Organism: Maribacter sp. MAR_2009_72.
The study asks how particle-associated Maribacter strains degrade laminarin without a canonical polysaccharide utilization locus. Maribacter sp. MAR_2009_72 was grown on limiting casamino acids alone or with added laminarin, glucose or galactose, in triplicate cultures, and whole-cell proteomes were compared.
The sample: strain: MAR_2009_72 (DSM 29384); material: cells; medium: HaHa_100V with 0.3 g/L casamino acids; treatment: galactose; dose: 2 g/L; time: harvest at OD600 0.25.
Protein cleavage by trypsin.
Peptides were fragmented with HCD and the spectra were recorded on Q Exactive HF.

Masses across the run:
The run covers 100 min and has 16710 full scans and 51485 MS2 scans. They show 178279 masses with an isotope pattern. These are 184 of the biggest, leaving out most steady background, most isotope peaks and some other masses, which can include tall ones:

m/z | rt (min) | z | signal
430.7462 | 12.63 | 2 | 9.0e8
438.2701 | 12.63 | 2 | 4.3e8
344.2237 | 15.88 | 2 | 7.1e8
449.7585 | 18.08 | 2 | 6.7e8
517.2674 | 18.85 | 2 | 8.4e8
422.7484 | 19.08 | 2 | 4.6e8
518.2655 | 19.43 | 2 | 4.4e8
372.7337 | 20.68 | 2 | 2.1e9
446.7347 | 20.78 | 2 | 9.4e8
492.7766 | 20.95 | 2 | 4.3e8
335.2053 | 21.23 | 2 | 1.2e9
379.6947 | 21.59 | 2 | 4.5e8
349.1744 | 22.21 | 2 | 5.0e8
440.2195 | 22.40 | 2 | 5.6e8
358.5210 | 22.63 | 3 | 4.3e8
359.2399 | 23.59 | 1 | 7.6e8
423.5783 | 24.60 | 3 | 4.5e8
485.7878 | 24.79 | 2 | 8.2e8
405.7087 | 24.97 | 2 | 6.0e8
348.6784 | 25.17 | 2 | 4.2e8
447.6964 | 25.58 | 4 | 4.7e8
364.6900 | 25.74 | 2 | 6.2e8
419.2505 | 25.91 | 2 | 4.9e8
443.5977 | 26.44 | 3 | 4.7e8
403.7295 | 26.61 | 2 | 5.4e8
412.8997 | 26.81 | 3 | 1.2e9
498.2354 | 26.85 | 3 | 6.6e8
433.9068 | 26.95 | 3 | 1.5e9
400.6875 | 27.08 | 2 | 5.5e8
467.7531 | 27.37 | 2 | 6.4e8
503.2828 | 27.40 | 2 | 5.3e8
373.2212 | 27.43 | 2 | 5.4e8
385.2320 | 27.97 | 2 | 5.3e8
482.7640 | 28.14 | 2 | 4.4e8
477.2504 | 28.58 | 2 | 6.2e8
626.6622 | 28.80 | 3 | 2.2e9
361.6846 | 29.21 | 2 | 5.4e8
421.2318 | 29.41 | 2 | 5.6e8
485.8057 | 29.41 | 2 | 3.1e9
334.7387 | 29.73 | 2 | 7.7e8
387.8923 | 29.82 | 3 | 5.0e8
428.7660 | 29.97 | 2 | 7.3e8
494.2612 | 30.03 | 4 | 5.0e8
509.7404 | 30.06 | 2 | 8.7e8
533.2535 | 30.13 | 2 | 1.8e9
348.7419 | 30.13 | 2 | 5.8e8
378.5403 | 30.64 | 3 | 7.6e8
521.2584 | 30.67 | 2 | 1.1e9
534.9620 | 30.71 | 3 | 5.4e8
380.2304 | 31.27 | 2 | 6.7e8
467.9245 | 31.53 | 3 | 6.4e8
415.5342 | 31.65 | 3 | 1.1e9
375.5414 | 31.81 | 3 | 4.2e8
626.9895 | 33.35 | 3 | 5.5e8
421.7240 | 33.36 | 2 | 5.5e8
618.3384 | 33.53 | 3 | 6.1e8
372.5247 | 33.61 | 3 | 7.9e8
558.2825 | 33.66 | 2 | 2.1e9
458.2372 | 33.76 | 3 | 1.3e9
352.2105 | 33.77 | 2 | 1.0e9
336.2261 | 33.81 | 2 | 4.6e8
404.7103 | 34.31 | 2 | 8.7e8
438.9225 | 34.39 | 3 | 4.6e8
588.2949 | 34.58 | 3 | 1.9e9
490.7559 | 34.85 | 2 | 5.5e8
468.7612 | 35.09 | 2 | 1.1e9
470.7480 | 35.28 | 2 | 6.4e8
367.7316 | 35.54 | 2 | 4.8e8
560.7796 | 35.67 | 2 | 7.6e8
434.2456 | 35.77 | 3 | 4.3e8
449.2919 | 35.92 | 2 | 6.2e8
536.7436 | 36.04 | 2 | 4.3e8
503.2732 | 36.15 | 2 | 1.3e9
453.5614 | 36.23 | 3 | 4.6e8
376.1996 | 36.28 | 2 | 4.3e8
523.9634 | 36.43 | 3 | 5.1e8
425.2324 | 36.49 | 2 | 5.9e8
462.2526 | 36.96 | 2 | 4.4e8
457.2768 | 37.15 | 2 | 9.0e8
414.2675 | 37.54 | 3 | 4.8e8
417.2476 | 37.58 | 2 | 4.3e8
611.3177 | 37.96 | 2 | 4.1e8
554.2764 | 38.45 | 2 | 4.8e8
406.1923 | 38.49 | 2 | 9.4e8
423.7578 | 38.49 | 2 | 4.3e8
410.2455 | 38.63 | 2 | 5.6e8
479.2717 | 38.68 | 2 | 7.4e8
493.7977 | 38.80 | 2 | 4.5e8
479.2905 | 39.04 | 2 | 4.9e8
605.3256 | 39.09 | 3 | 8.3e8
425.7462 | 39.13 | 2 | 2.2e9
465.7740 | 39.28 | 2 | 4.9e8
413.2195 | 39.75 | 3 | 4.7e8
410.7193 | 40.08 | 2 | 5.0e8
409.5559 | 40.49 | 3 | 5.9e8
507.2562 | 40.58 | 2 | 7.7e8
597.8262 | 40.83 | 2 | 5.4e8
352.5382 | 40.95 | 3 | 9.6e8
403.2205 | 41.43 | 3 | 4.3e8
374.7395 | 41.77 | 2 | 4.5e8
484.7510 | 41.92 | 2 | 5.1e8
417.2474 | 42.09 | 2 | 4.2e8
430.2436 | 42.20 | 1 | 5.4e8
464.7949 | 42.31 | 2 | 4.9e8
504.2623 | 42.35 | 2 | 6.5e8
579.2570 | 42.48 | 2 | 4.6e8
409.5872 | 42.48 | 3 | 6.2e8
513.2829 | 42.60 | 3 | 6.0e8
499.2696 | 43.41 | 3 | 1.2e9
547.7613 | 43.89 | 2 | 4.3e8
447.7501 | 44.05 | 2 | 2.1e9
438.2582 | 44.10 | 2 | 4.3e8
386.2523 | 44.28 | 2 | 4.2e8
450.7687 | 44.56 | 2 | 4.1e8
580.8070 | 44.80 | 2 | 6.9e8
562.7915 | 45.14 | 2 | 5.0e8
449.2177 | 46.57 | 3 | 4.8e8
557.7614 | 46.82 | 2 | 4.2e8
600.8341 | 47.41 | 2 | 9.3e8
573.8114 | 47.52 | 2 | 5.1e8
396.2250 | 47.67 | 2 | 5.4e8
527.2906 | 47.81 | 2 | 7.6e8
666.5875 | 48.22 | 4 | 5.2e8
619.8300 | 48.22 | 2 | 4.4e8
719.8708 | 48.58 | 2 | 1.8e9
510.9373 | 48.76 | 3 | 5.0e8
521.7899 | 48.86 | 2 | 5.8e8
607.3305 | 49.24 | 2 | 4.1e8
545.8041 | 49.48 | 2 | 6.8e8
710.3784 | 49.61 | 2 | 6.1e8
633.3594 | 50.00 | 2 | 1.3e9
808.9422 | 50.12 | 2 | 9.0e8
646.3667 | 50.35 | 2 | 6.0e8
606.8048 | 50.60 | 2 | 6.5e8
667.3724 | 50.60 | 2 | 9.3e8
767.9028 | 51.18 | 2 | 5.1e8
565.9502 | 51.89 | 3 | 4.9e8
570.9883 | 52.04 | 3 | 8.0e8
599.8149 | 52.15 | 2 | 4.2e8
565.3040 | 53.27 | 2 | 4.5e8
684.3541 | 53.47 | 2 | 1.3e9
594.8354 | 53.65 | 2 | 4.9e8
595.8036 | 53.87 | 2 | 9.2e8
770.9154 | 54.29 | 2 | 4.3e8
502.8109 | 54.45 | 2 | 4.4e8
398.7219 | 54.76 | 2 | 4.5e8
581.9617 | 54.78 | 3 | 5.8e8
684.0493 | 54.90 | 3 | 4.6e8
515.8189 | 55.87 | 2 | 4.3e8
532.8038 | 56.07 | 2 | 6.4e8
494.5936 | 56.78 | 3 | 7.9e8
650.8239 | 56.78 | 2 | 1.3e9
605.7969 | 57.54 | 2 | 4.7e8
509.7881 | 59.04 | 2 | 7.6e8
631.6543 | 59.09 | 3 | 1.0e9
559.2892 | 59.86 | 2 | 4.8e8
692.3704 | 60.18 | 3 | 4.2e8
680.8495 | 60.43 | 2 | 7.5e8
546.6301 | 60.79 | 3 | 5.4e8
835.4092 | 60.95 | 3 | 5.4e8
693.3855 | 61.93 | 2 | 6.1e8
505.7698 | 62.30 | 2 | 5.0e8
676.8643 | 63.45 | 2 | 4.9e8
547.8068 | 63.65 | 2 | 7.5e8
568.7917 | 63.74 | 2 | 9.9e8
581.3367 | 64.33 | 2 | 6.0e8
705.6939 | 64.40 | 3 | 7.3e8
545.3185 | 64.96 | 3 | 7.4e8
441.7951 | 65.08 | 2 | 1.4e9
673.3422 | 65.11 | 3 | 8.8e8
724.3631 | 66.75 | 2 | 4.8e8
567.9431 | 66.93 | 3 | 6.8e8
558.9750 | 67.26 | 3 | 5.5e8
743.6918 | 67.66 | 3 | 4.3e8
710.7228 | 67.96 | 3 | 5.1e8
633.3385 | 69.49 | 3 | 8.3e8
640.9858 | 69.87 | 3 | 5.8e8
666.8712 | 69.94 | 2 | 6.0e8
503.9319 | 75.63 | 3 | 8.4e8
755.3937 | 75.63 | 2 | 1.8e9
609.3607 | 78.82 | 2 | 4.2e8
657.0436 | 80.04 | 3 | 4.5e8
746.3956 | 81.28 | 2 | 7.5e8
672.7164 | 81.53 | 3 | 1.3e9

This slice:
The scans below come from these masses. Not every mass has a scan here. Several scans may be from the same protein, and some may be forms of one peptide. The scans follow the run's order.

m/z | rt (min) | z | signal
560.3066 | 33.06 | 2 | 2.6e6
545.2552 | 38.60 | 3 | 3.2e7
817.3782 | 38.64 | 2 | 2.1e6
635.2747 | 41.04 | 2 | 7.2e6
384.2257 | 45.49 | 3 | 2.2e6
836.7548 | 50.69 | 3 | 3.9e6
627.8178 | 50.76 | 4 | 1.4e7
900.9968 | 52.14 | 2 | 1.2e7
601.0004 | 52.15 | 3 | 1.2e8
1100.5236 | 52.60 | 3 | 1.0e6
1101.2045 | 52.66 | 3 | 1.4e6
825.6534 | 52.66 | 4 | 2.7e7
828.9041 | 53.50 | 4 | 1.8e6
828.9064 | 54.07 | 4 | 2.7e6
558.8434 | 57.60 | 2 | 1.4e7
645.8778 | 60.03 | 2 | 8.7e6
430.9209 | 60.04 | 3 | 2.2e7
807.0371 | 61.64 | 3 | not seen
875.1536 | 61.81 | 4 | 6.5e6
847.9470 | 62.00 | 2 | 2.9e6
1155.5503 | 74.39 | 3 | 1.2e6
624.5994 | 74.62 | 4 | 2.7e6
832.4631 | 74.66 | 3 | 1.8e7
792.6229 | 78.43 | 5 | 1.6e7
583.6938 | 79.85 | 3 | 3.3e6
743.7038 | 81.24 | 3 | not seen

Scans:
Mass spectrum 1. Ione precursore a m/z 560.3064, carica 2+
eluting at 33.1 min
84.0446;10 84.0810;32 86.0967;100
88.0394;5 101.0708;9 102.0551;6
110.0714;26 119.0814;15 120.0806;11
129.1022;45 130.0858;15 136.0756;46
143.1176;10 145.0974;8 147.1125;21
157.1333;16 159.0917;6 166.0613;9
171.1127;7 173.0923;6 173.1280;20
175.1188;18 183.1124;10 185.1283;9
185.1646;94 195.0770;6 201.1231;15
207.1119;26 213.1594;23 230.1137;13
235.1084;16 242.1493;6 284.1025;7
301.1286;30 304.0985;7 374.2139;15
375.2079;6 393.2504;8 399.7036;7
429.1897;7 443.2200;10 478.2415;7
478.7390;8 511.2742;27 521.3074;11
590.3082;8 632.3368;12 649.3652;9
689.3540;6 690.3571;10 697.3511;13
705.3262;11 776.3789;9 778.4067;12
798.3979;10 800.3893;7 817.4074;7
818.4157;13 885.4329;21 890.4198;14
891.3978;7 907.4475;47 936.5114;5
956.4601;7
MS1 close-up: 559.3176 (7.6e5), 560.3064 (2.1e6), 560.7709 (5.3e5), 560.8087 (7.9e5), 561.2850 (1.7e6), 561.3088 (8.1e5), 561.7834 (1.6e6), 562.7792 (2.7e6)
Possible peptides:
- VIEEQGAFVK - 99%
Assignments:
147.1125 → y1
393.2504 → y3
521.3074 → y5
649.3652 → y6
778.4067 → y7
907.4475 → y8
213.1594 → b2
129.1022 → y1-H2O
130.0858 → y1-NH3
632.3368 → y6-NH3
890.4198 → y8-NH3
185.1646 → a2
84.0446 → immonium E-H2O
84.0810 → immonium K-NH3
86.0967 → immonium L/I
101.0708 → immonium Q
102.0551 → immonium E
120.0806 → immonium F

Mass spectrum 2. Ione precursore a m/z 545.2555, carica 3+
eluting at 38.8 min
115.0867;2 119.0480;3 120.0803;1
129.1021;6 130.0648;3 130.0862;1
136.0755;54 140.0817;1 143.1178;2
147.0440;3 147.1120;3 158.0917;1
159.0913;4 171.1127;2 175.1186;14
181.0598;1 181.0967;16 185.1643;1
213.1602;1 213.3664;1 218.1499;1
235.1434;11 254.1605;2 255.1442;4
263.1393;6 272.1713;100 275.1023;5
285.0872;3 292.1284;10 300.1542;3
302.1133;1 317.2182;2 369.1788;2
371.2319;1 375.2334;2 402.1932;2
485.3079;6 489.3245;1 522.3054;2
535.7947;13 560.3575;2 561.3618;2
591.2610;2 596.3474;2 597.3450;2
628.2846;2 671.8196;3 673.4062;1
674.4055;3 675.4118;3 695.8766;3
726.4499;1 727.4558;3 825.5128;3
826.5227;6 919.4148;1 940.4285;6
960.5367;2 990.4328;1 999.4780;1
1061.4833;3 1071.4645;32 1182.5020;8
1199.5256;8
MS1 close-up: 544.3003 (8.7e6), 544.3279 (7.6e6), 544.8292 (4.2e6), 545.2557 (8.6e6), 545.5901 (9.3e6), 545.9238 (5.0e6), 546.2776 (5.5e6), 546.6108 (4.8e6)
Possible peptides:
- YQMNRPEAAWDPR - 99%
Assignments:
175.1186 → y1
272.1713 → y2
671.8196 → y11^2+
292.1284 → b2
919.4148 → b7
1061.4833 → b9
158.0917 → y1-NH3
254.1605 → y2-H2O
255.1442 → y2-NH3
275.1023 → b2-NH3
302.1133 → internal WD
369.1788 → internal PEAA
402.1932 → internal MNR
136.0755 → immonium Y
159.0913 → immonium W

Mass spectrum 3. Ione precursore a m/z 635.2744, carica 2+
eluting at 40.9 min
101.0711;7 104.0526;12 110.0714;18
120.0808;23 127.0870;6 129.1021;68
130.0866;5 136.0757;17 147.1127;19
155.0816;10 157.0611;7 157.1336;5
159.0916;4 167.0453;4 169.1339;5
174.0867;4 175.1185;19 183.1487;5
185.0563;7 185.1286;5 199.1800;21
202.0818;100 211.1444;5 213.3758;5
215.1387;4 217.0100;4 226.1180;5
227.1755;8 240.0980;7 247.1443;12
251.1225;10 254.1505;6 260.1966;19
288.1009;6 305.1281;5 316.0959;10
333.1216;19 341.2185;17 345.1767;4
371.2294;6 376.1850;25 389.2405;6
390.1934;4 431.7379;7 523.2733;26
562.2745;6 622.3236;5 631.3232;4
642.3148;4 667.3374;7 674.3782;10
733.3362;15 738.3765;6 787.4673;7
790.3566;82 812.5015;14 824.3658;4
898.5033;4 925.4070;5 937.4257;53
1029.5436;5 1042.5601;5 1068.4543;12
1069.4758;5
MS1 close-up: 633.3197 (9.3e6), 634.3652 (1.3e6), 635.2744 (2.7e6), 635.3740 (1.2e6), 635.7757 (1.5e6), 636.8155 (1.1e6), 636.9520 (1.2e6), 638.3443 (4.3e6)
Possible peptides:
- SNMFGGNSNWR - 99%
Protein: Glycosyl hydrolase family 63 C-terminal domain-containing protein (SAMN05192545_2477, A0ABY0UP36, Maribacter dokdonensis)
Assignments:
175.1185 → y1
562.2745 → y4
733.3362 → y6
790.3566 → y7
937.4257 → y8
202.0818 → b2
333.1216 → b3
185.0563 → b2-NH3
316.0959 → b3-NH3
174.0867 → a2
305.1281 → a3
104.0526 → immonium M
120.0808 → immonium F
159.0916 → immonium W

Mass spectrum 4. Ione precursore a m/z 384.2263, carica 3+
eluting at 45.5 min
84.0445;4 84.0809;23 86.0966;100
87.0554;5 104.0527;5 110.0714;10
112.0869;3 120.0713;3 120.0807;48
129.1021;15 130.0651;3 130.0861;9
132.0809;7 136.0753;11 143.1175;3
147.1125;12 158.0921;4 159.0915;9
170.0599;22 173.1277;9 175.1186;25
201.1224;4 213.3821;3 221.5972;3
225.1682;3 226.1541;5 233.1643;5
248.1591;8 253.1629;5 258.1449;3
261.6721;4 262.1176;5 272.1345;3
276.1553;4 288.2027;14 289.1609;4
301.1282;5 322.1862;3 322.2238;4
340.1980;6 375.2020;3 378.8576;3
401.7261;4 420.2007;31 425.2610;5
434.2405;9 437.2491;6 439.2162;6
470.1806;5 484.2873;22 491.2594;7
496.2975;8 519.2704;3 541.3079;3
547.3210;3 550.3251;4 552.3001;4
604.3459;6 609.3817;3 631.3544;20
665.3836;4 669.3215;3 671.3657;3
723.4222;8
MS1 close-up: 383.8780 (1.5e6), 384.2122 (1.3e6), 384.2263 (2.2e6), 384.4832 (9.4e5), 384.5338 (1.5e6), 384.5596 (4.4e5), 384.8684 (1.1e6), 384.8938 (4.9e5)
Possible peptides:
- KAFSGLLWTK - 99%
Protein: Glycosyl hydrolase family 63 C-terminal domain-containing protein (SAMN05192545_2477, A0ABY0UP36, Maribacter dokdonensis)
Assignments:
147.1125 → y1
248.1591 → y2
547.3210 → y4
434.2405 → b4
491.2594 → b5
604.3459 → b6
129.1021 → y1-H2O
130.0861 → y1-NH3
258.1449 → internal SGL
84.0809 → immonium K-NH3
86.0966 → immonium L/I
120.0807 → immonium F
159.0915 → immonium W
Another precursor seems to contribute: KPNPIIFNLALHR, charge 4, m/z 383.98; its peaks: y1 175.1186, b2 226.1541, b3 340.1980, y3 425.2610, b4 437.2491, y4 496.2975, y5 609.3817, y6 723.4222

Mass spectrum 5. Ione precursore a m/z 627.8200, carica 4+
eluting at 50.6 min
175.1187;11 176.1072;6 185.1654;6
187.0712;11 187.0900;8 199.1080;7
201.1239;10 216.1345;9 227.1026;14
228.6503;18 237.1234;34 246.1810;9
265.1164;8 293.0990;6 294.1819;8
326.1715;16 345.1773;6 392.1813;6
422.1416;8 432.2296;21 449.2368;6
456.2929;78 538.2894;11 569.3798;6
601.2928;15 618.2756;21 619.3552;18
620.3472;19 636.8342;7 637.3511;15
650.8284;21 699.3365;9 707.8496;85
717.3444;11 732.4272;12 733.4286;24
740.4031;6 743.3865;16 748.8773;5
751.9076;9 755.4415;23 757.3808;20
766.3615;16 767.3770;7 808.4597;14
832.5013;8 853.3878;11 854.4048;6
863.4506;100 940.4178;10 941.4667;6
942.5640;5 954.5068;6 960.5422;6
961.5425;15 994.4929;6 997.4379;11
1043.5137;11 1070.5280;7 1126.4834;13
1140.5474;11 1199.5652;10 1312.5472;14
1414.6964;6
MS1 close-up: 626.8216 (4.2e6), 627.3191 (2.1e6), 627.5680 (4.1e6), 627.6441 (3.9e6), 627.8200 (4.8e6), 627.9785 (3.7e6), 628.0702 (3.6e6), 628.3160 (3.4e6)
Possible peptides:
- SKETDNVRVN(+0.98)GVNVMPEVYEVK isolated at M+1 - 75%
- SKETDN(+0.98)VRVNGVNVMPEVYEVK isolated at M+1 - 15%
Assignments, taking the likeliest candidate:
246.1810 → y2
538.2894 → y4
637.3511 → y5
863.4506 → y7
432.2296 → y7^2+
994.4929 → y8
216.1345 → b2
345.1773 → b3
601.2928 → b11^2+
650.8284 → b12^2+
1414.6964 → b13
707.8496 → b13^2+
757.3808 → b14^2+
199.1080 → b2-NH3
699.3365 → b13-NH3^2+
748.8773 → b14-NH3^2+
326.1715 → internal PEV
392.1813 → internal EVY
618.2756 → internal PEVYE
717.3444 → internal PEVYEV

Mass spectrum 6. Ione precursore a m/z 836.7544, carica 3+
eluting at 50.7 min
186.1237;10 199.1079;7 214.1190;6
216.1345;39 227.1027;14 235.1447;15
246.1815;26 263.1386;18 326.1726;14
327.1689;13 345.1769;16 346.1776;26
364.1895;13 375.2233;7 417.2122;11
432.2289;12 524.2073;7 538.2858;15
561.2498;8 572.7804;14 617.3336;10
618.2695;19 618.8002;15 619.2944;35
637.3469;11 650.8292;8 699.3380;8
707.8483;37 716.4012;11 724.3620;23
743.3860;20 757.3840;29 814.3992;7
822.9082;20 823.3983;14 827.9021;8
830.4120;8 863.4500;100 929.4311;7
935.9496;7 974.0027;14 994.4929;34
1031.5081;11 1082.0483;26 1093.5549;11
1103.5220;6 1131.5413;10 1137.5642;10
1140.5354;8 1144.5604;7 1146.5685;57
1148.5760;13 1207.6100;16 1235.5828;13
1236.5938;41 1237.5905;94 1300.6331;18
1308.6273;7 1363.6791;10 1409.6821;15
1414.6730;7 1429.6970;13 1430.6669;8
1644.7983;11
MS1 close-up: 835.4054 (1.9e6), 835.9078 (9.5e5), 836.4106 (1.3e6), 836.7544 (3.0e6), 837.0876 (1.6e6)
Possible peptides:
- SKETDNVRVN(+0.98)GVNVMPEVYEVK isolated at M+1 - 85%
- SKETDN(+0.98)VRVNGVNVMPEVYEVK isolated at M+1 - 5%
Assignments, taking the likeliest candidate:
246.1815 → y2
375.2233 → y3
538.2858 → y4
637.3469 → y5
863.4500 → y7
432.2289 → y7^2+
994.4929 → y8
1093.5549 → y9
1207.6100 → y10
1363.6791 → y12
974.0027 → y17^2+
1031.5081 → y18^2+
1082.0483 → y19^2+
1146.5685 → y20^2+
216.1345 → b2
345.1769 → b3
561.2498 → b5
1144.5604 → b10
572.7804 → b10^2+
1300.6331 → b12
650.8292 → b12^2+
1414.6730 → b13
707.8483 → b13^2+
757.3840 → b14^2+
1644.7983 → b15
822.9082 → b15^2+
935.9496 → b17^2+
1131.5413 → b20^2+
1137.5642 → y20-H2O^2+
199.1079 → b2-NH3
327.1689 → b3-H2O
699.3380 → b13-NH3^2+
814.3992 → b15-NH3^2+
830.4120 → p-H2O^3+
186.1237 → internal NV-CO
214.1190 → internal NV
227.1027 → internal PE
235.1447 → internal VY-CO
263.1386 → internal VY
326.1726 → internal PEV

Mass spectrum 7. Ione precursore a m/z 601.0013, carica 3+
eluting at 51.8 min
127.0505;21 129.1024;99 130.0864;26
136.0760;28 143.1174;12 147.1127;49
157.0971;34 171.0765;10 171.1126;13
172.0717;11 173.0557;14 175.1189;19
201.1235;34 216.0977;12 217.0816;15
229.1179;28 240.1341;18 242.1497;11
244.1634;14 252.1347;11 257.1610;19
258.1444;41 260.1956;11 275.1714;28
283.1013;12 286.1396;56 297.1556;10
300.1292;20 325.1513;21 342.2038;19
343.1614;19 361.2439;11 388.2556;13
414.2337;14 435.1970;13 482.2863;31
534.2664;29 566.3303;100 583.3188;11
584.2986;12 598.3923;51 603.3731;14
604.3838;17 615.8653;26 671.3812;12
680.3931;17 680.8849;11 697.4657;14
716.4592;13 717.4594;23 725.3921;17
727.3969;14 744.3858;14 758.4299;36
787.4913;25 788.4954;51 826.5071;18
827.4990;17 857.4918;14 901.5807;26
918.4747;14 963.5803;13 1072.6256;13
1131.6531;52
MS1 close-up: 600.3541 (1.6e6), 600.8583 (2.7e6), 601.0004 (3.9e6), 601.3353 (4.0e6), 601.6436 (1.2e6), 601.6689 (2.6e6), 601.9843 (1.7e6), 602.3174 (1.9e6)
Possible peptides:
- GDLGVEVPAHEVPLIQK - 99%
Assignments:
147.1127 → y1
275.1714 → y2
388.2556 → y3
598.3923 → y5
697.4657 → y6
826.5071 → y7
482.2863 → y8^2+
1131.6531 → y10
566.3303 → y10^2+
615.8653 → y11^2+
758.4299 → y14^2+
173.0557 → b2
286.1396 → b3
343.1614 → b4
129.1024 → y1-H2O
130.0864 → y1-NH3
257.1610 → y2-H2O
671.3812 → y12-H2O^2+
325.1513 → b4-H2O
258.1444 → a3
143.1174 → internal LG-CO
157.0971 → internal GV
171.1126 → internal LG
201.1235 → internal DL-CO
229.1179 → internal DL
242.1497 → internal IQ
435.1970 → internal PAHE
534.2664 → internal PAHEV
Another precursor seems to contribute: GNQLAIIETIK, charge 2, m/z 600.35; its peaks: b2 172.0717, y2 260.1956, b3 300.1292, y3 361.2439, y5 603.3731, y6 716.4592, y7 787.4913

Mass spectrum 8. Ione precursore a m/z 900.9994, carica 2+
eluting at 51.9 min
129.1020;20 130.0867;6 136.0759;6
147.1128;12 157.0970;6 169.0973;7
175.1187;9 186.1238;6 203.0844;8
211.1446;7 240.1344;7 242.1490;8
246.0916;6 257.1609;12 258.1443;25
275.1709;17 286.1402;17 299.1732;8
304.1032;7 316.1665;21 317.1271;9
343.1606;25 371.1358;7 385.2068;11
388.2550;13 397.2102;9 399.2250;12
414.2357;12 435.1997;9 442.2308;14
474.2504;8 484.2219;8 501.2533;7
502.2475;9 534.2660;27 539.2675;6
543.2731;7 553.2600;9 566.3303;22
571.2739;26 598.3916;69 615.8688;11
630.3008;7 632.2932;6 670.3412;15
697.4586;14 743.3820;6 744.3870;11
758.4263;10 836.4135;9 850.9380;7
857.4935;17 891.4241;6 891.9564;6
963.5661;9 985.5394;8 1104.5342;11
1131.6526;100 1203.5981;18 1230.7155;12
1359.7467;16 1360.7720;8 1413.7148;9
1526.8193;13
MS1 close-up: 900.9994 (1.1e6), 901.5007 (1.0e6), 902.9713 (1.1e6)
The same neutral mass as scan 7, at another charge and at about the same time. Recurring here: scan 7's y2, y3, y5, y6, y10, y10^2+, y11^2+ and y14^2+.
Possible peptides:
- GDLGVEVPAHEVPLIQK - 99%
Assignments:
147.1128 → y1
275.1709 → y2
388.2550 → y3
598.3916 → y5
697.4586 → y6
963.5661 → y8
1131.6526 → y10
566.3303 → y10^2+
1230.7155 → y11
615.8688 → y11^2+
1359.7467 → y12
758.4263 → y14^2+
286.1402 → b3
343.1606 → b4
442.2308 → b5
571.2739 → b6
670.3412 → b7
1104.5342 → b11
1203.5981 → b12
1526.8193 → b15
129.1020 → y1-H2O
130.0867 → y1-NH3
257.1609 → y2-H2O
553.2600 → b6-H2O
258.1443 → a3
414.2357 → a5
543.2731 → a6
157.0970 → internal GV
169.0973 → internal PA
211.1446 → internal PL
242.1490 → internal IQ
385.2068 → internal DLGV
397.2102 → internal EVPA
399.2250 → internal LGVE
435.1997 → internal PAHE
534.2660 → internal PAHEV

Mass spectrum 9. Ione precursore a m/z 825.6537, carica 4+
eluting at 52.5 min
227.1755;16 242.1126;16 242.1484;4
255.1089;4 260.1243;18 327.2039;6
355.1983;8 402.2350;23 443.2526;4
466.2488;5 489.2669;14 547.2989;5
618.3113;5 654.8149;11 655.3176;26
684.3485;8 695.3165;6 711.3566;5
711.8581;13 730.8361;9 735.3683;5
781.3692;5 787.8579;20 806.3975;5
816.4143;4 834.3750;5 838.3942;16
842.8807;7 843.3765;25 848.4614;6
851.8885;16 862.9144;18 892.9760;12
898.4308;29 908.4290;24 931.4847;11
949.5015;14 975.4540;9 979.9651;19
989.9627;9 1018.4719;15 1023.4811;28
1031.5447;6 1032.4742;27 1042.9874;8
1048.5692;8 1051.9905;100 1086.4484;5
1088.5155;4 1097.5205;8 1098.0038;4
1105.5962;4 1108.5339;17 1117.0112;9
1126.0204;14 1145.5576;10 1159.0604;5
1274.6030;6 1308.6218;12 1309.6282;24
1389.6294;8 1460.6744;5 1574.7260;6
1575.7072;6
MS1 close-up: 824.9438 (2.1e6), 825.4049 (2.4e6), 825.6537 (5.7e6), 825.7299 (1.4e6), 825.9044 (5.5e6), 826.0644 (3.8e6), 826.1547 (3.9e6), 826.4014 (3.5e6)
Possible peptides:
- LTLDKNYTVGGTGYLQNADEIGHGYESPGTK isolated at M+1 - 99%
Assignments:
402.2350 → y4
489.2669 → y5
618.3113 → y6
781.3692 → y7
838.3942 → y8
975.4540 → y9
1032.4742 → y10
1145.5576 → y11
1274.6030 → y12
1389.6294 → y13
695.3165 → y13^2+
1460.6744 → y14
730.8361 → y14^2+
787.8579 → y15^2+
851.8885 → y16^2+
908.4290 → y17^2+
989.9627 → y18^2+
1018.4719 → y19^2+
1126.0204 → y22^2+
443.2526 → b4
949.5015 → b8
1048.5692 → b9
1105.5962 → b10
842.8807 → y16-H2O^2+
843.3765 → y16-NH3^2+
1117.0112 → y22-H2O^2+
931.4847 → b8-H2O
466.2488 → b8-H2O^2+
1031.5447 → b9-NH3
242.1126 → internal SPG
242.1484 → internal LQ

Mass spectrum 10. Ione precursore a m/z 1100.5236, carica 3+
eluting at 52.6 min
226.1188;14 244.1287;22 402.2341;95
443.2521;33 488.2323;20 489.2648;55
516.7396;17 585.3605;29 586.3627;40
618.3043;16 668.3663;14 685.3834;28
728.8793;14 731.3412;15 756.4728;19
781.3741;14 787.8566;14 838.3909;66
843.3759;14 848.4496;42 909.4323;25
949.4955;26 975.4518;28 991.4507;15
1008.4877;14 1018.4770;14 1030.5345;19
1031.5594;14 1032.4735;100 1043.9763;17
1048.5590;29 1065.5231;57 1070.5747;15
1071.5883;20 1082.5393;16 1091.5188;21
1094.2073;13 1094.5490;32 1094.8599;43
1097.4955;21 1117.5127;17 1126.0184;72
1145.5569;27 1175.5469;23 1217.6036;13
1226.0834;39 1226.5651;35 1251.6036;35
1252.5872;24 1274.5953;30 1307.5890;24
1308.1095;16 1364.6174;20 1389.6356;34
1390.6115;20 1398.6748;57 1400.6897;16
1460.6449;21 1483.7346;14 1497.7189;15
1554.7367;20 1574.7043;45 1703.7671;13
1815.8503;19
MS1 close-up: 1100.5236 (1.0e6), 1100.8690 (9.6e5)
Possible peptides:
- LTLDKNYTVGGTGYLQNADEIGHGYESPGTK isolated at M+1 - 90%
Assignments:
402.2341 → y4
489.2648 → y5
618.3043 → y6
781.3741 → y7
838.3909 → y8
975.4518 → y9
488.2323 → y9^2+
1032.4735 → y10
516.7396 → y10^2+
1145.5569 → y11
1274.5953 → y12
1389.6356 → y13
1460.6449 → y14
1574.7043 → y15
787.8566 → y15^2+
1815.8503 → y17
1018.4770 → y19^2+
1097.4955 → y21^2+
1126.0184 → y22^2+
1175.5469 → y23^2+
1226.0834 → y24^2+
1307.5890 → y25^2+
1364.6174 → y26^2+
443.2521 → b4
685.3834 → b6
848.4496 → b7
949.4955 → b8
1048.5590 → b9
1483.7346 → b14
1497.7189 → b28^2+
843.3759 → y16-NH3^2+
1117.5127 → y22-NH3^2+
668.3663 → b6-NH3
1031.5594 → b9-NH3
1094.2073 → p-H2O^3+
244.1287 → internal DK
1094.5490 → p-H2O^3+ 13C

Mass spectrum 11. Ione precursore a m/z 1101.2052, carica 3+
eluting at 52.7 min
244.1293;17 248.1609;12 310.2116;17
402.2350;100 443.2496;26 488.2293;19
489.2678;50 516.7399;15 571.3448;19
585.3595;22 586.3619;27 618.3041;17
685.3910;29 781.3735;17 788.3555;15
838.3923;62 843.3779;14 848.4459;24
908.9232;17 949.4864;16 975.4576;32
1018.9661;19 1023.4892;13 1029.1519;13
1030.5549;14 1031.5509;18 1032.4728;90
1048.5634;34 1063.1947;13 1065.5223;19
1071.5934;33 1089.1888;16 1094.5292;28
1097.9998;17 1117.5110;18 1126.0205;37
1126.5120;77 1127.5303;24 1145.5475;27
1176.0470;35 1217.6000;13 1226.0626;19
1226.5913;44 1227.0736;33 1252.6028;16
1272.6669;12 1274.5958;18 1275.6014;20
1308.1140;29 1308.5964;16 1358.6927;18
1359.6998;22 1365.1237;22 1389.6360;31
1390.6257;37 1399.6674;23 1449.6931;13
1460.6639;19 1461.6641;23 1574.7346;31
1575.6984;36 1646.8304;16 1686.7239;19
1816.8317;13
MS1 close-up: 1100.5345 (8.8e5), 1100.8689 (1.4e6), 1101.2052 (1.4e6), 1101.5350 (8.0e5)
Possible peptides:
- LTLDKNYTVGGTGYLQN(+0.98)ADEIGHGYESPGTK isolated at M+2 - 90%
Assignments:
248.1609 → y2
402.2350 → y4
489.2678 → y5
618.3041 → y6
781.3735 → y7
838.3923 → y8
975.4576 → y9
488.2293 → y9^2+
1032.4728 → y10
516.7399 → y10^2+
1145.5475 → y11
1274.5958 → y12
1389.6360 → y13
1460.6639 → y14
1575.6984 → y15
788.3555 → y15^2+
1816.8317 → y17
908.9232 → y17^2+
1018.9661 → y19^2+
1097.9998 → y21^2+
1126.5120 → y22^2+
1176.0470 → y23^2+
1226.5913 → y24^2+
1308.1140 → y25^2+
1365.1237 → y26^2+
1029.1519 → y29^3+
443.2496 → b4
571.3448 → b5
685.3910 → b6
848.4459 → b7
949.4864 → b8
1048.5634 → b9
1449.6931 → b27^2+
1127.5303 → y11-H2O
1686.7239 → y16-NH3
843.3779 → y16-H2O^2+
1117.5110 → y22-H2O^2+
310.2116 → b3-H2O
1030.5549 → b9-H2O
1031.5509 → b9-NH3
1094.5292 → p-H2O^3+
244.1293 → internal DK
1275.6014 → y12 13C
1461.6641 → y14 13C

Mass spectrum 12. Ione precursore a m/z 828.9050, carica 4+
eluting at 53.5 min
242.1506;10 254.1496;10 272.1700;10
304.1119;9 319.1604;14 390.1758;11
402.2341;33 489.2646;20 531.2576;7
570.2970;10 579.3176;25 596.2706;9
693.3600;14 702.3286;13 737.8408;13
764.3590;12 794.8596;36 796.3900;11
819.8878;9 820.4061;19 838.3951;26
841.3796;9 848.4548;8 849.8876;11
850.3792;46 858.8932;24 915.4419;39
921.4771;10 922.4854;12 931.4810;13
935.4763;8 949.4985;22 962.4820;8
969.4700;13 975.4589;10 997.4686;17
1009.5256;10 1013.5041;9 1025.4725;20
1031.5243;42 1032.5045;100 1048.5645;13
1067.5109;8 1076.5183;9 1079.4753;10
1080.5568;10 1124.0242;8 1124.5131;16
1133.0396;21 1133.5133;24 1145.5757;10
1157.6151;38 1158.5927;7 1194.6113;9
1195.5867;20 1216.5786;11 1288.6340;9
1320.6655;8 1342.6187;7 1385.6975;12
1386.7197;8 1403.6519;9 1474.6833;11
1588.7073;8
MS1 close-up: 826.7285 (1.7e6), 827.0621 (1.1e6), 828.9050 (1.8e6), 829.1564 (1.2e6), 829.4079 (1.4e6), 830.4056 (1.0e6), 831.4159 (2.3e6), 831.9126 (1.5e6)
Possible peptides:
- LTLDKNYTVGGTGYLQNADE(+14.02)IGHGYESPGTK - 80%
- LTLDKNYTVGGTGYLQNAD(+14.02)EIGHGYESPGTK - 5%
Assignments, taking the likeliest candidate:
402.2341 → y4
489.2646 → y5
838.3951 → y8
975.4589 → y9
1145.5757 → y11
1288.6340 → y12
1403.6519 → y13
702.3286 → y13^2+
1474.6833 → y14
737.8408 → y14^2+
1588.7073 → y15
794.8596 → y15^2+
858.8932 → y16^2+
915.4419 → y17^2+
1025.4725 → y19^2+
1133.0396 → y22^2+
848.4548 → b7
949.4985 → b8
1048.5645 → b9
1320.6655 → b13
764.3590 → y7-NH3
849.8876 → y16-H2O^2+
850.3792 → y16-NH3^2+
1067.5109 → y20-NH3^2+
1124.0242 → y22-H2O^2+
1124.5131 → y22-NH3^2+
931.4810 → b8-H2O
1031.5243 → b9-NH3
242.1506 → internal LQ

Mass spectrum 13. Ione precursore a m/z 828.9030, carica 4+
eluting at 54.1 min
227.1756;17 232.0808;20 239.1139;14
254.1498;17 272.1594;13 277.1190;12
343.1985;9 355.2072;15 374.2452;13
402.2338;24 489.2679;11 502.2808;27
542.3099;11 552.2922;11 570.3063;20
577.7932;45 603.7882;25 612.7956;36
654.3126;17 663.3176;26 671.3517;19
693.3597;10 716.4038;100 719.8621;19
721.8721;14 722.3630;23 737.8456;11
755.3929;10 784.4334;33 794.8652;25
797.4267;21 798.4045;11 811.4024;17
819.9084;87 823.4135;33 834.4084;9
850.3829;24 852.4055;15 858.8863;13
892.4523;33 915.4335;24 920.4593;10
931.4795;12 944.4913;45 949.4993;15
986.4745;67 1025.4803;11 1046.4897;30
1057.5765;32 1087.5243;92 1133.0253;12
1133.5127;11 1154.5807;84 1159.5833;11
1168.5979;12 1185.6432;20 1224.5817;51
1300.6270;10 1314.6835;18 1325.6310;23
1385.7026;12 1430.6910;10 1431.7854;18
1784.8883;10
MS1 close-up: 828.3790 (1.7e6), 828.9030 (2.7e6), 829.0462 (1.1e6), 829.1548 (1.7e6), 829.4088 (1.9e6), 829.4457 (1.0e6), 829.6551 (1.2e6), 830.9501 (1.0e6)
Possible peptides:
- LTLDKNYTVGGTGYLQNADEIGHGYE(+14.02)SPGTK - 40%
Assignments:
402.2338 → y4
489.2679 → y5
852.4055 → y8
1046.4897 → y10
1159.5833 → y11
737.8456 → y14^2+
794.8652 → y15^2+
858.8863 → y16^2+
915.4335 → y17^2+
1025.4803 → y19^2+
1133.0253 → y22^2+
343.1985 → b6^2+
949.4993 → b8
834.4084 → y8-H2O
850.3829 → y16-NH3^2+
1224.5817 → y24-NH3^2+
931.4795 → b8-H2O

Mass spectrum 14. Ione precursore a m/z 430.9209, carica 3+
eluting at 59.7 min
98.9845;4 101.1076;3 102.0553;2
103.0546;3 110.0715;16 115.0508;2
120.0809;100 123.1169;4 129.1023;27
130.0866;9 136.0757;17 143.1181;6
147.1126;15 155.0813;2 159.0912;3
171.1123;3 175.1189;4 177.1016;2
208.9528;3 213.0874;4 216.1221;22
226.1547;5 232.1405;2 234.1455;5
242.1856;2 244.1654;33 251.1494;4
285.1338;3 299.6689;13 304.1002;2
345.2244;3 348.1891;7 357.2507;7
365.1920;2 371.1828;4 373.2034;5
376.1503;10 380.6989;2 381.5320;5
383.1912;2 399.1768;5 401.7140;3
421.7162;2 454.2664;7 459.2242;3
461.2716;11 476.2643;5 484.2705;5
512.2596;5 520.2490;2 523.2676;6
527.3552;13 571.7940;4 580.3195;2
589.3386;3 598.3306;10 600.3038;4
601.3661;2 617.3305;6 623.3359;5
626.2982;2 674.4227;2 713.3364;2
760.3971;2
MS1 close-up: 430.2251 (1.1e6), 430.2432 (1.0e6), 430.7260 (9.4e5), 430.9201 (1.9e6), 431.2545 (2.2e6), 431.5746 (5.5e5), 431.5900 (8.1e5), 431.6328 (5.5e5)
Possible peptides:
- KLPDYFGILPK - 99%
Assignments:
147.1126 → y1
244.1654 → y2
357.2507 → y3
527.3552 → y5
674.4227 → y6
242.1856 → b2
454.2664 → b4
617.3305 → b5
129.1023 → y1-H2O
130.0866 → y1-NH3
226.1547 → y2-H2O
600.3038 → b5-NH3
101.1076 → a1
589.3386 → a5
143.1181 → internal GI-CO
171.1123 → internal GI
213.0874 → internal PD
376.1503 → internal PDY
120.0809 → immonium F
136.0757 → immonium Y

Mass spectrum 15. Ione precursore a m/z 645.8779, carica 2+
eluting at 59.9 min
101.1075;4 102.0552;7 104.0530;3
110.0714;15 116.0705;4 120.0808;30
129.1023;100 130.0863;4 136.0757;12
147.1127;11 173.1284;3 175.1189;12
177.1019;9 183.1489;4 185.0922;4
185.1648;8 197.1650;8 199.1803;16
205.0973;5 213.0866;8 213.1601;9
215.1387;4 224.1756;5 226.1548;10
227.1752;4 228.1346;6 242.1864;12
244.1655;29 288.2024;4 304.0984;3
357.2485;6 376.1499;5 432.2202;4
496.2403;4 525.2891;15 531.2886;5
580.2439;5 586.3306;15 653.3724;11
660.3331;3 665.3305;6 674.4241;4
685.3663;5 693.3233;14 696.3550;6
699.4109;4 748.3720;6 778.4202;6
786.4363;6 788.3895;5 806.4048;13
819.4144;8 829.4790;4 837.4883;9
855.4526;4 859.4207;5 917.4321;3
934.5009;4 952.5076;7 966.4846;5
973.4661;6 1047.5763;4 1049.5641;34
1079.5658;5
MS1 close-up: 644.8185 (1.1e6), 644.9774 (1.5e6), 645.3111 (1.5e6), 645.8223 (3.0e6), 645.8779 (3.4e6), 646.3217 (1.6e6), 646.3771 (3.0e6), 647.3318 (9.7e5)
The same neutral mass as scan 14, at another charge and at about the same time. Shared peaks include that scan's b2, y1, y2, y3 and y6.
Possible peptides:
- KLPDYFGILPK - 99%
Assignments:
147.1127 → y1
244.1655 → y2
357.2485 → y3
674.4241 → y6
837.4883 → y7
952.5076 → y8
1049.5641 → y9
525.2891 → y9^2+
242.1864 → b2
934.5009 → b8
1047.5763 → b9
129.1023 → y1-H2O
130.0863 → y1-NH3
226.1548 → y2-H2O
224.1756 → b2-H2O
101.1075 → a1
376.1499 → internal PDY
580.2439 → internal PDYFG
693.3233 → internal PDYFGI
120.0808 → immonium F
136.0757 → immonium Y
Another precursor seems to contribute: LVLFATGMGNIR, charge 2, m/z 646.36; its peaks: y1 175.1189, b2 213.1601, y2 288.2024, y7 748.3720, y8 819.4144, y9 966.4846, y10 1079.5658

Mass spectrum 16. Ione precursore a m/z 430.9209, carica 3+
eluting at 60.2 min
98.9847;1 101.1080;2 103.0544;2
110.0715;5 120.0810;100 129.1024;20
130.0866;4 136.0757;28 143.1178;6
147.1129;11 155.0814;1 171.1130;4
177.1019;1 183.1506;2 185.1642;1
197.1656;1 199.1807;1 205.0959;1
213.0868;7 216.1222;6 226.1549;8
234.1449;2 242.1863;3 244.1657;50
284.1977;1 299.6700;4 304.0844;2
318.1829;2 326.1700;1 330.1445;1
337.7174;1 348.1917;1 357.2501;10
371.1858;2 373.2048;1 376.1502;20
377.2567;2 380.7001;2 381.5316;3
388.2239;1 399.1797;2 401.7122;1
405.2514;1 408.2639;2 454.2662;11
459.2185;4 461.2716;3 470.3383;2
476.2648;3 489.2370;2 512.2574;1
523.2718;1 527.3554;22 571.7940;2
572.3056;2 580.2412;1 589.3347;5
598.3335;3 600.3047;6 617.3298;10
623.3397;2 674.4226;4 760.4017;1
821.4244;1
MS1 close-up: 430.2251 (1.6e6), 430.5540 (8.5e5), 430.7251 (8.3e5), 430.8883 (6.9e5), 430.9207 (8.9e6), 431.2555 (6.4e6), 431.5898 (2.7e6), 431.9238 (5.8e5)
The same precursor as scan 14. The peaks in common include that scan's b2, b4, b5, y1, y2, y3, y5 and y6.
Possible peptides:
- KLPDYFGILPK - 99%
Assignments:
147.1129 → y1
244.1657 → y2
357.2501 → y3
470.3383 → y4
527.3554 → y5
674.4226 → y6
337.7174 → y6^2+
388.2239 → y10^3+
242.1863 → b2
454.2662 → b4
617.3298 → b5
821.4244 → b7
129.1024 → y1-H2O
130.0866 → y1-NH3
226.1549 → y2-H2O
600.3047 → b5-NH3
101.1080 → a1
589.3347 → a5
143.1178 → internal GI-CO
171.1130 → internal GI
177.1019 → internal FG-CO
205.0959 → internal FG
213.0868 → internal PD
284.1977 → internal GIL
318.1829 → internal FGI
326.1700 → internal LPD
376.1502 → internal PDY
489.2370 → internal LPDY
580.2412 → internal PDYFG
120.0810 → immonium F
136.0757 → immonium Y

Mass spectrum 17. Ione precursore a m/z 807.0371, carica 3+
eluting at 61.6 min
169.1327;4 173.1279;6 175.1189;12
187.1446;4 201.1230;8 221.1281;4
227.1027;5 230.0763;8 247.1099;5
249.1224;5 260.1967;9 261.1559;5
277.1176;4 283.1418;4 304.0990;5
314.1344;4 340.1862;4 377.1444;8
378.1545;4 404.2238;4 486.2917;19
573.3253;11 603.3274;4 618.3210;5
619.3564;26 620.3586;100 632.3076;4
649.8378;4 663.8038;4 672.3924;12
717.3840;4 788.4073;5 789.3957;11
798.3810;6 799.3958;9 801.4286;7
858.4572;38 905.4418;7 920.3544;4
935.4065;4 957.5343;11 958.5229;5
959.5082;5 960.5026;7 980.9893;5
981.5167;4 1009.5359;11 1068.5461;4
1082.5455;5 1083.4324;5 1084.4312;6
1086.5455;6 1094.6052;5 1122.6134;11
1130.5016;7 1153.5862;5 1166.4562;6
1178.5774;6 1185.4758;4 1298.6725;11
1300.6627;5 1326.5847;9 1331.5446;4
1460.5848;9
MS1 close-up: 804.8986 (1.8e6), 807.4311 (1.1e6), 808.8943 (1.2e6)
Possible peptides:
- NDFYGDHAYTFEVGEVSPEIK isolated at M+2 - 99%
Assignments:
260.1967 → y2
486.2917 → y4
573.3253 → y5
672.3924 → y6
801.4286 → y7
858.4572 → y8
957.5343 → y9
230.0763 → b2
377.1444 → b3
920.3544 → b8
1083.4324 → b9
1331.5446 → b11
1460.5848 → b12
1068.5461 → y10-H2O
1166.4562 → b10-H2O
314.1344 → internal SPE
340.1862 → internal PEI
1084.4312 → b9 13C

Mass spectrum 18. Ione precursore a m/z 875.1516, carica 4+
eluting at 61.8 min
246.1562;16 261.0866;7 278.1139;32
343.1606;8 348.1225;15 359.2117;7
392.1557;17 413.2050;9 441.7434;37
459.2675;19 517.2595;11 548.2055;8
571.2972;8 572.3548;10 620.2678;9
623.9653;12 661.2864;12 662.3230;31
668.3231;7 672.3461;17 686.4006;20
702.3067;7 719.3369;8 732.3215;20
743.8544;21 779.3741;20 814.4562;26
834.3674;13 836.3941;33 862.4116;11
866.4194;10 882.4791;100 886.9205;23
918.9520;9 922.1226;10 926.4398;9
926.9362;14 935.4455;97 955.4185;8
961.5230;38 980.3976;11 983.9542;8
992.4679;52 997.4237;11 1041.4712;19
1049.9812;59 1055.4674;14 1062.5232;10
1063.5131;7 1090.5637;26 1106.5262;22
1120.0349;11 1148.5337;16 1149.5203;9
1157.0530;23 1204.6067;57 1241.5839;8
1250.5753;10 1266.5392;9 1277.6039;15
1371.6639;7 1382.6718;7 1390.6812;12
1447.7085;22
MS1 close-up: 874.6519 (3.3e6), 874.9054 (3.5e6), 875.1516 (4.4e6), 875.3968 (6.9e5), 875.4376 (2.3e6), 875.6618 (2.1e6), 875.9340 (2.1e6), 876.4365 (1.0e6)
Possible peptides:
- YNNLDVDYWTIDNPTNAYPRPNENQESPR isolated at M+2 - 99%
Assignments:
662.3230 → y11^2+
743.8544 → y12^2+
779.3741 → y13^2+
836.3941 → y14^2+
886.9205 → y15^2+
935.4455 → y16^2+
623.9653 → y16^3+
992.4679 → y17^2+
1049.9812 → y18^2+
1106.5262 → y19^2+
1157.0530 → y20^2+
278.1139 → b2
392.1557 → b3
620.2678 → b5
719.3369 → b6
834.3674 → b7
997.4237 → b8
955.4185 → y8-H2O
926.9362 → y16-NH3^2+
983.9542 → y17-NH3^2+
1041.4712 → y18-NH3^2+
1148.5337 → y20-NH3^2+
1241.5839 → y21-NH3^2+
261.0866 → b2-NH3
702.3067 → b6-NH3
980.3976 → b8-NH3
1266.5392 → b10-H2O
343.1606 → internal NLD

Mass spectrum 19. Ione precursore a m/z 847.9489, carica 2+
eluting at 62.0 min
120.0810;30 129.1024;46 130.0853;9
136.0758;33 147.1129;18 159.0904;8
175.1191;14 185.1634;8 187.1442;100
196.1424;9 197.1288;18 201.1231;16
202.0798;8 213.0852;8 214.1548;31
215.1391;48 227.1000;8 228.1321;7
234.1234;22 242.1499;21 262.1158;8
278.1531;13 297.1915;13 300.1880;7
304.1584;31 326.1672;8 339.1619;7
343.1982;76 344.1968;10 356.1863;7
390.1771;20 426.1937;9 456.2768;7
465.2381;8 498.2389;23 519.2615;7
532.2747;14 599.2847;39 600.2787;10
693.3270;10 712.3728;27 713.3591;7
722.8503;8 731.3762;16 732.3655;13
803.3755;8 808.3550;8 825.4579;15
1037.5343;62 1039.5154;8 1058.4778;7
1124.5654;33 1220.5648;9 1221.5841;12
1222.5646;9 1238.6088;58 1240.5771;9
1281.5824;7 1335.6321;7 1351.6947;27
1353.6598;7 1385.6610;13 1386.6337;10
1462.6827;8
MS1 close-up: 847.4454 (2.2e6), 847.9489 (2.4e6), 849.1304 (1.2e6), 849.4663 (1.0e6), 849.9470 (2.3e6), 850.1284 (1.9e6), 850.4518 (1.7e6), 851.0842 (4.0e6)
Possible peptides:
- TIQINSPDIITGYMK isolated at M+1 - 99%
Assignments:
147.1129 → y1
278.1531 → y2
498.2389 → y4
599.2847 → y5
712.3728 → y6
825.4579 → y7
1037.5343 → y9
1124.5654 → y10
1238.6088 → y11
1351.6947 → y12
215.1391 → b2
343.1982 → b3
456.2768 → b4
129.1024 → y1-H2O
130.0853 → y1-NH3
1221.5841 → y11-NH3
731.3762 → y13-H2O^2+
197.1288 → b2-H2O
326.1672 → b3-NH3
187.1442 → a2
213.0852 → internal PD
214.1548 → internal IQ-CO
228.1321 → internal IN
242.1499 → internal IQ
136.0758 → immonium Y

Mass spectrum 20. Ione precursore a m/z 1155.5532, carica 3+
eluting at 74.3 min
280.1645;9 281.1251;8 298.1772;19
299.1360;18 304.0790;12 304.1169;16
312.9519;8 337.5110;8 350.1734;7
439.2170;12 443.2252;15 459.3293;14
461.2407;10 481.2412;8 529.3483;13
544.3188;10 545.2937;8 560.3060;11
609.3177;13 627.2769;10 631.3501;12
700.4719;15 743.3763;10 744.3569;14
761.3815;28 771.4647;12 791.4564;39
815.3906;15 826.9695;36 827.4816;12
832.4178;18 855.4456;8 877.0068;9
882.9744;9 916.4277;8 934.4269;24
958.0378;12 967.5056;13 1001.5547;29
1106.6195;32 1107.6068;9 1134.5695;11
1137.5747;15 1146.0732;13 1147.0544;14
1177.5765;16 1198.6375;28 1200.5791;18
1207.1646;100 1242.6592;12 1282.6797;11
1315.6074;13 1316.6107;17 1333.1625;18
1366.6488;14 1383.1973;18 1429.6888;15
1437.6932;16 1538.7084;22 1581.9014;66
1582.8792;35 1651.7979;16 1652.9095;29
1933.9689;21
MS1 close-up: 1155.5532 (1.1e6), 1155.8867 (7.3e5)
Possible peptides: unidentified

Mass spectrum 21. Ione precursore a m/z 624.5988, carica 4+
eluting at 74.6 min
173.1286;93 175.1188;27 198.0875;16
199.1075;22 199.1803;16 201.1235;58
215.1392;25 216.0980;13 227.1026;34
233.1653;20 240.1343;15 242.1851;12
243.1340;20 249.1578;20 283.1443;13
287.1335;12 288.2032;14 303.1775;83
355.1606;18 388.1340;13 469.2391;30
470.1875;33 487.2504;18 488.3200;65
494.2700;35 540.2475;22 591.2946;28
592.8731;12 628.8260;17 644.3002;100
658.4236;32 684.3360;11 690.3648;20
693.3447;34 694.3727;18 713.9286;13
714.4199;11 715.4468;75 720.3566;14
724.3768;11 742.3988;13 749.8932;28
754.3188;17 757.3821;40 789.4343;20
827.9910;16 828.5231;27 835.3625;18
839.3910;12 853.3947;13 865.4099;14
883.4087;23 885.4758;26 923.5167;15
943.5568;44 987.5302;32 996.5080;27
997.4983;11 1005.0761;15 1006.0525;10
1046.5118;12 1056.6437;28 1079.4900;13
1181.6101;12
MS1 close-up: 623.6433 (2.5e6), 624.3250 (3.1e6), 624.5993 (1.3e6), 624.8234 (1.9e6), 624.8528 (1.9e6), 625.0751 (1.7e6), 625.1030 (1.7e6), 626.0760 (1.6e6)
Possible peptides:
- TVASGAPEQDIIEKIDIGGISLIR - 99%
Assignments:
175.1188 → y1
288.2032 → y2
488.3200 → y4
658.4236 → y6
715.4468 → y7
828.5231 → y8
943.5568 → y9
1056.6437 → y10
592.8731 → y11^2+
713.9286 → y13^2+
827.9910 → y15^2+
1005.0761 → y18^2+
201.1235 → b2
487.2504 → b6
469.2391 → b6-H2O
173.1286 → a2
198.0875 → internal ASG-H2O
216.0980 → internal ASG
287.1335 → internal ASGA
355.1606 → internal PEQ
470.1875 → internal PEQD

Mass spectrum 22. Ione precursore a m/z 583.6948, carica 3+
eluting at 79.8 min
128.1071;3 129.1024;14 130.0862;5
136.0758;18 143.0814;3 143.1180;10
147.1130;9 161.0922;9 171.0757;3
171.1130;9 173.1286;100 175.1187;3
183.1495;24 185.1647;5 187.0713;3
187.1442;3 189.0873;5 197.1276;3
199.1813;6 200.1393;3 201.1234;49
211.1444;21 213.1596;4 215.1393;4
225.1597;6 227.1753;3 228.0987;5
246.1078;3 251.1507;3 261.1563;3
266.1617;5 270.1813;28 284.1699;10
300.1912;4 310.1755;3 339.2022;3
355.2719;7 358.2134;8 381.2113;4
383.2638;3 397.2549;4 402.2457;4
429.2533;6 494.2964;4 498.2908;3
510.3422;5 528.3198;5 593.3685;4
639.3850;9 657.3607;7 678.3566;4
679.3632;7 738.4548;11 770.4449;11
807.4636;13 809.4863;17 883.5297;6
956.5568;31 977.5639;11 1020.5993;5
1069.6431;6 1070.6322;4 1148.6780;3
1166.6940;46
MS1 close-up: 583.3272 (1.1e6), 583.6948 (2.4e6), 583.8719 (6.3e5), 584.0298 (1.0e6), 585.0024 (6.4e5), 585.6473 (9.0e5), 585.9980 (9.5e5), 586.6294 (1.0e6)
Possible peptides:
- SLVGIIPLFAVEIIHK - 99%
Protein: a variant or close relative of Glycosyl hydrolase family 63 C-terminal domain-containing protein (SAMN05192545_2477, A0ABY0UP36, Maribacter dokdonensis)
Assignments:
147.1130 → y1
284.1699 → y2
397.2549 → y3
510.3422 → y4
639.3850 → y5
738.4548 → y6
809.4863 → y7
956.5568 → y8
1069.6431 → y9
1166.6940 → y10
201.1234 → b2
300.1912 → b3
129.1024 → y1-H2O
130.0862 → y1-NH3
266.1617 → y2-H2O
1148.6780 → y10-H2O
339.2022 → b4-H2O
173.1286 → a2
143.1180 → internal GI-CO
171.1130 → internal GI
183.1495 → internal IP-CO
185.1647 → internal LV-CO
199.1813 → internal II-CO
211.1444 → internal IP
213.1596 → internal LV
227.1753 → internal II
251.1507 → internal IH
270.1813 → internal LVG
358.2134 → internal PLF
383.2638 → internal LVGI
429.2533 → internal PLFA
528.3198 → internal PLFAV
657.3607 → internal PLFAVE

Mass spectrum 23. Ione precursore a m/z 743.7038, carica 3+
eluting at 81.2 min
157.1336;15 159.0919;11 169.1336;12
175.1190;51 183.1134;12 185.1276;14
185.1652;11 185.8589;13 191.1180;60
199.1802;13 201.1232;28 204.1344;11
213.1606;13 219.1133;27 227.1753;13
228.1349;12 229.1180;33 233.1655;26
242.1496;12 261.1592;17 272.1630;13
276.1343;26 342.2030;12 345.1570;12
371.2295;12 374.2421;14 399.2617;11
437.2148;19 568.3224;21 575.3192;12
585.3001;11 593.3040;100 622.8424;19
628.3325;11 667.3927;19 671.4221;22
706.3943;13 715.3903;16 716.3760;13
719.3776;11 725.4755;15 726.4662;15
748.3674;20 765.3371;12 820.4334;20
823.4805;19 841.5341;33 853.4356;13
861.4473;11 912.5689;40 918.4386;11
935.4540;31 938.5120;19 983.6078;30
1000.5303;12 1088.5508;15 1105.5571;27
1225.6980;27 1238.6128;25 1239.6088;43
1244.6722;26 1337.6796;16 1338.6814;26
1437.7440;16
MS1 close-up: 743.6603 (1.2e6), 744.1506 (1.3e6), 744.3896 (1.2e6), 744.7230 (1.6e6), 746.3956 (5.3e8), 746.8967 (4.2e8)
Possible peptides:
- SGTNLFEGGFLGLDNIGVFDR isolated at M+1 - 70%
- SGTDLFEGGFLGLDNIGVFDR - 15%
- SGTN(+0.98)LFEGGFLGLDNIGVFDR - 5%
Protein: Glycosyl hydrolase family 63 C-terminal domain-containing protein (SAMN05192545_2477, A0ABY0UP36, Maribacter dokdonensis), if the peptide is right
Assignments, taking the likeliest candidate:
175.1190 → y1
437.2148 → y3
219.1133 → y3^2+
593.3040 → y5
706.3943 → y6
820.4334 → y7
935.4540 → y8
1105.5571 → y10
918.4386 → y8-NH3
1088.5508 → y10-NH3

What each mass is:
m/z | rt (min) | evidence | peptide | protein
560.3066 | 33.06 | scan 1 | VIEEQGAFVK | -
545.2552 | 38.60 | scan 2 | YQMNRPEAAWDPR | -
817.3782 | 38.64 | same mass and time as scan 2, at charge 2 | YQMNRPEAAWDPR | -
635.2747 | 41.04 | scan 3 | SNMFGGNSNWR | Glycosyl hydrolase family 63 C-terminal domain-containing protein (A0ABY0UP36)
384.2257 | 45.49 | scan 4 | KAFSGLLWTK | Glycosyl hydrolase family 63 C-terminal domain-containing protein (A0ABY0UP36)
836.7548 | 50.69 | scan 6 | SKETDNVRVN(+0.98)GVNVMPEVYEVK isolated at M+1 | -
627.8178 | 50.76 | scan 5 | SKETDNVRVN(+0.98)GVNVMPEVYEVK isolated at M+1 (uncertain) | -
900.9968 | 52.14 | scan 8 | GDLGVEVPAHEVPLIQK | -
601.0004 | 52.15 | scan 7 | GDLGVEVPAHEVPLIQK | -
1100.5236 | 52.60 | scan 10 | LTLDKNYTVGGTGYLQNADEIGHGYESPGTK isolated at M+1 | -
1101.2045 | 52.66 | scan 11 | LTLDKNYTVGGTGYLQN(+0.98)ADEIGHGYESPGTK isolated at M+2 | -
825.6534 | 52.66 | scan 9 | LTLDKNYTVGGTGYLQNADEIGHGYESPGTK isolated at M+1 | -
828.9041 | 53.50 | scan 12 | LTLDKNYTVGGTGYLQNADE(+14.02)IGHGYESPGTK (site uncertain) | -
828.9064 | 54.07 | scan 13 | LTLDKNYTVGGTGYLQNADEIGHGYE(+14.02)SPGTK (only a guess) | -
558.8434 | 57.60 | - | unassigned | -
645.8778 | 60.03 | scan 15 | KLPDYFGILPK | -
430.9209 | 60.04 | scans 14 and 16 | KLPDYFGILPK | -
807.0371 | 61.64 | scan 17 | NDFYGDHAYTFEVGEVSPEIK isolated at M+2 | -
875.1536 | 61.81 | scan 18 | YNNLDVDYWTIDNPTNAYPRPNENQESPR isolated at M+2 | -
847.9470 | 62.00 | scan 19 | TIQINSPDIITGYMK isolated at M+1 | -
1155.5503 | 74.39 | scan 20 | unassigned | -
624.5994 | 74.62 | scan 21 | TVASGAPEQDIIEKIDIGGISLIR | -
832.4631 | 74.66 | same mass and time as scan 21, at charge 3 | TVASGAPEQDIIEKIDIGGISLIR | -
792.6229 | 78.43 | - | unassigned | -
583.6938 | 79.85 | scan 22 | SLVGIIPLFAVEIIHK | a variant or close relative of Glycosyl hydrolase family 63 C-terminal domain-containing protein (A0ABY0UP36)
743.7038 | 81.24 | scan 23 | SGTNLFEGGFLGLDNIGVFDR isolated at M+1 (uncertain) | Glycosyl hydrolase family 63 C-terminal domain-containing protein (A0ABY0UP36), if the peptide is right

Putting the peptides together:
- Scans 3, 4 and 22: 3 peptides of Glycosyl hydrolase family 63 C-terminal domain-containing protein (SAMN05192545_2477, A0ABY0UP36, Maribacter dokdonensis) or of its close relatives. Scan 23 may belong here too.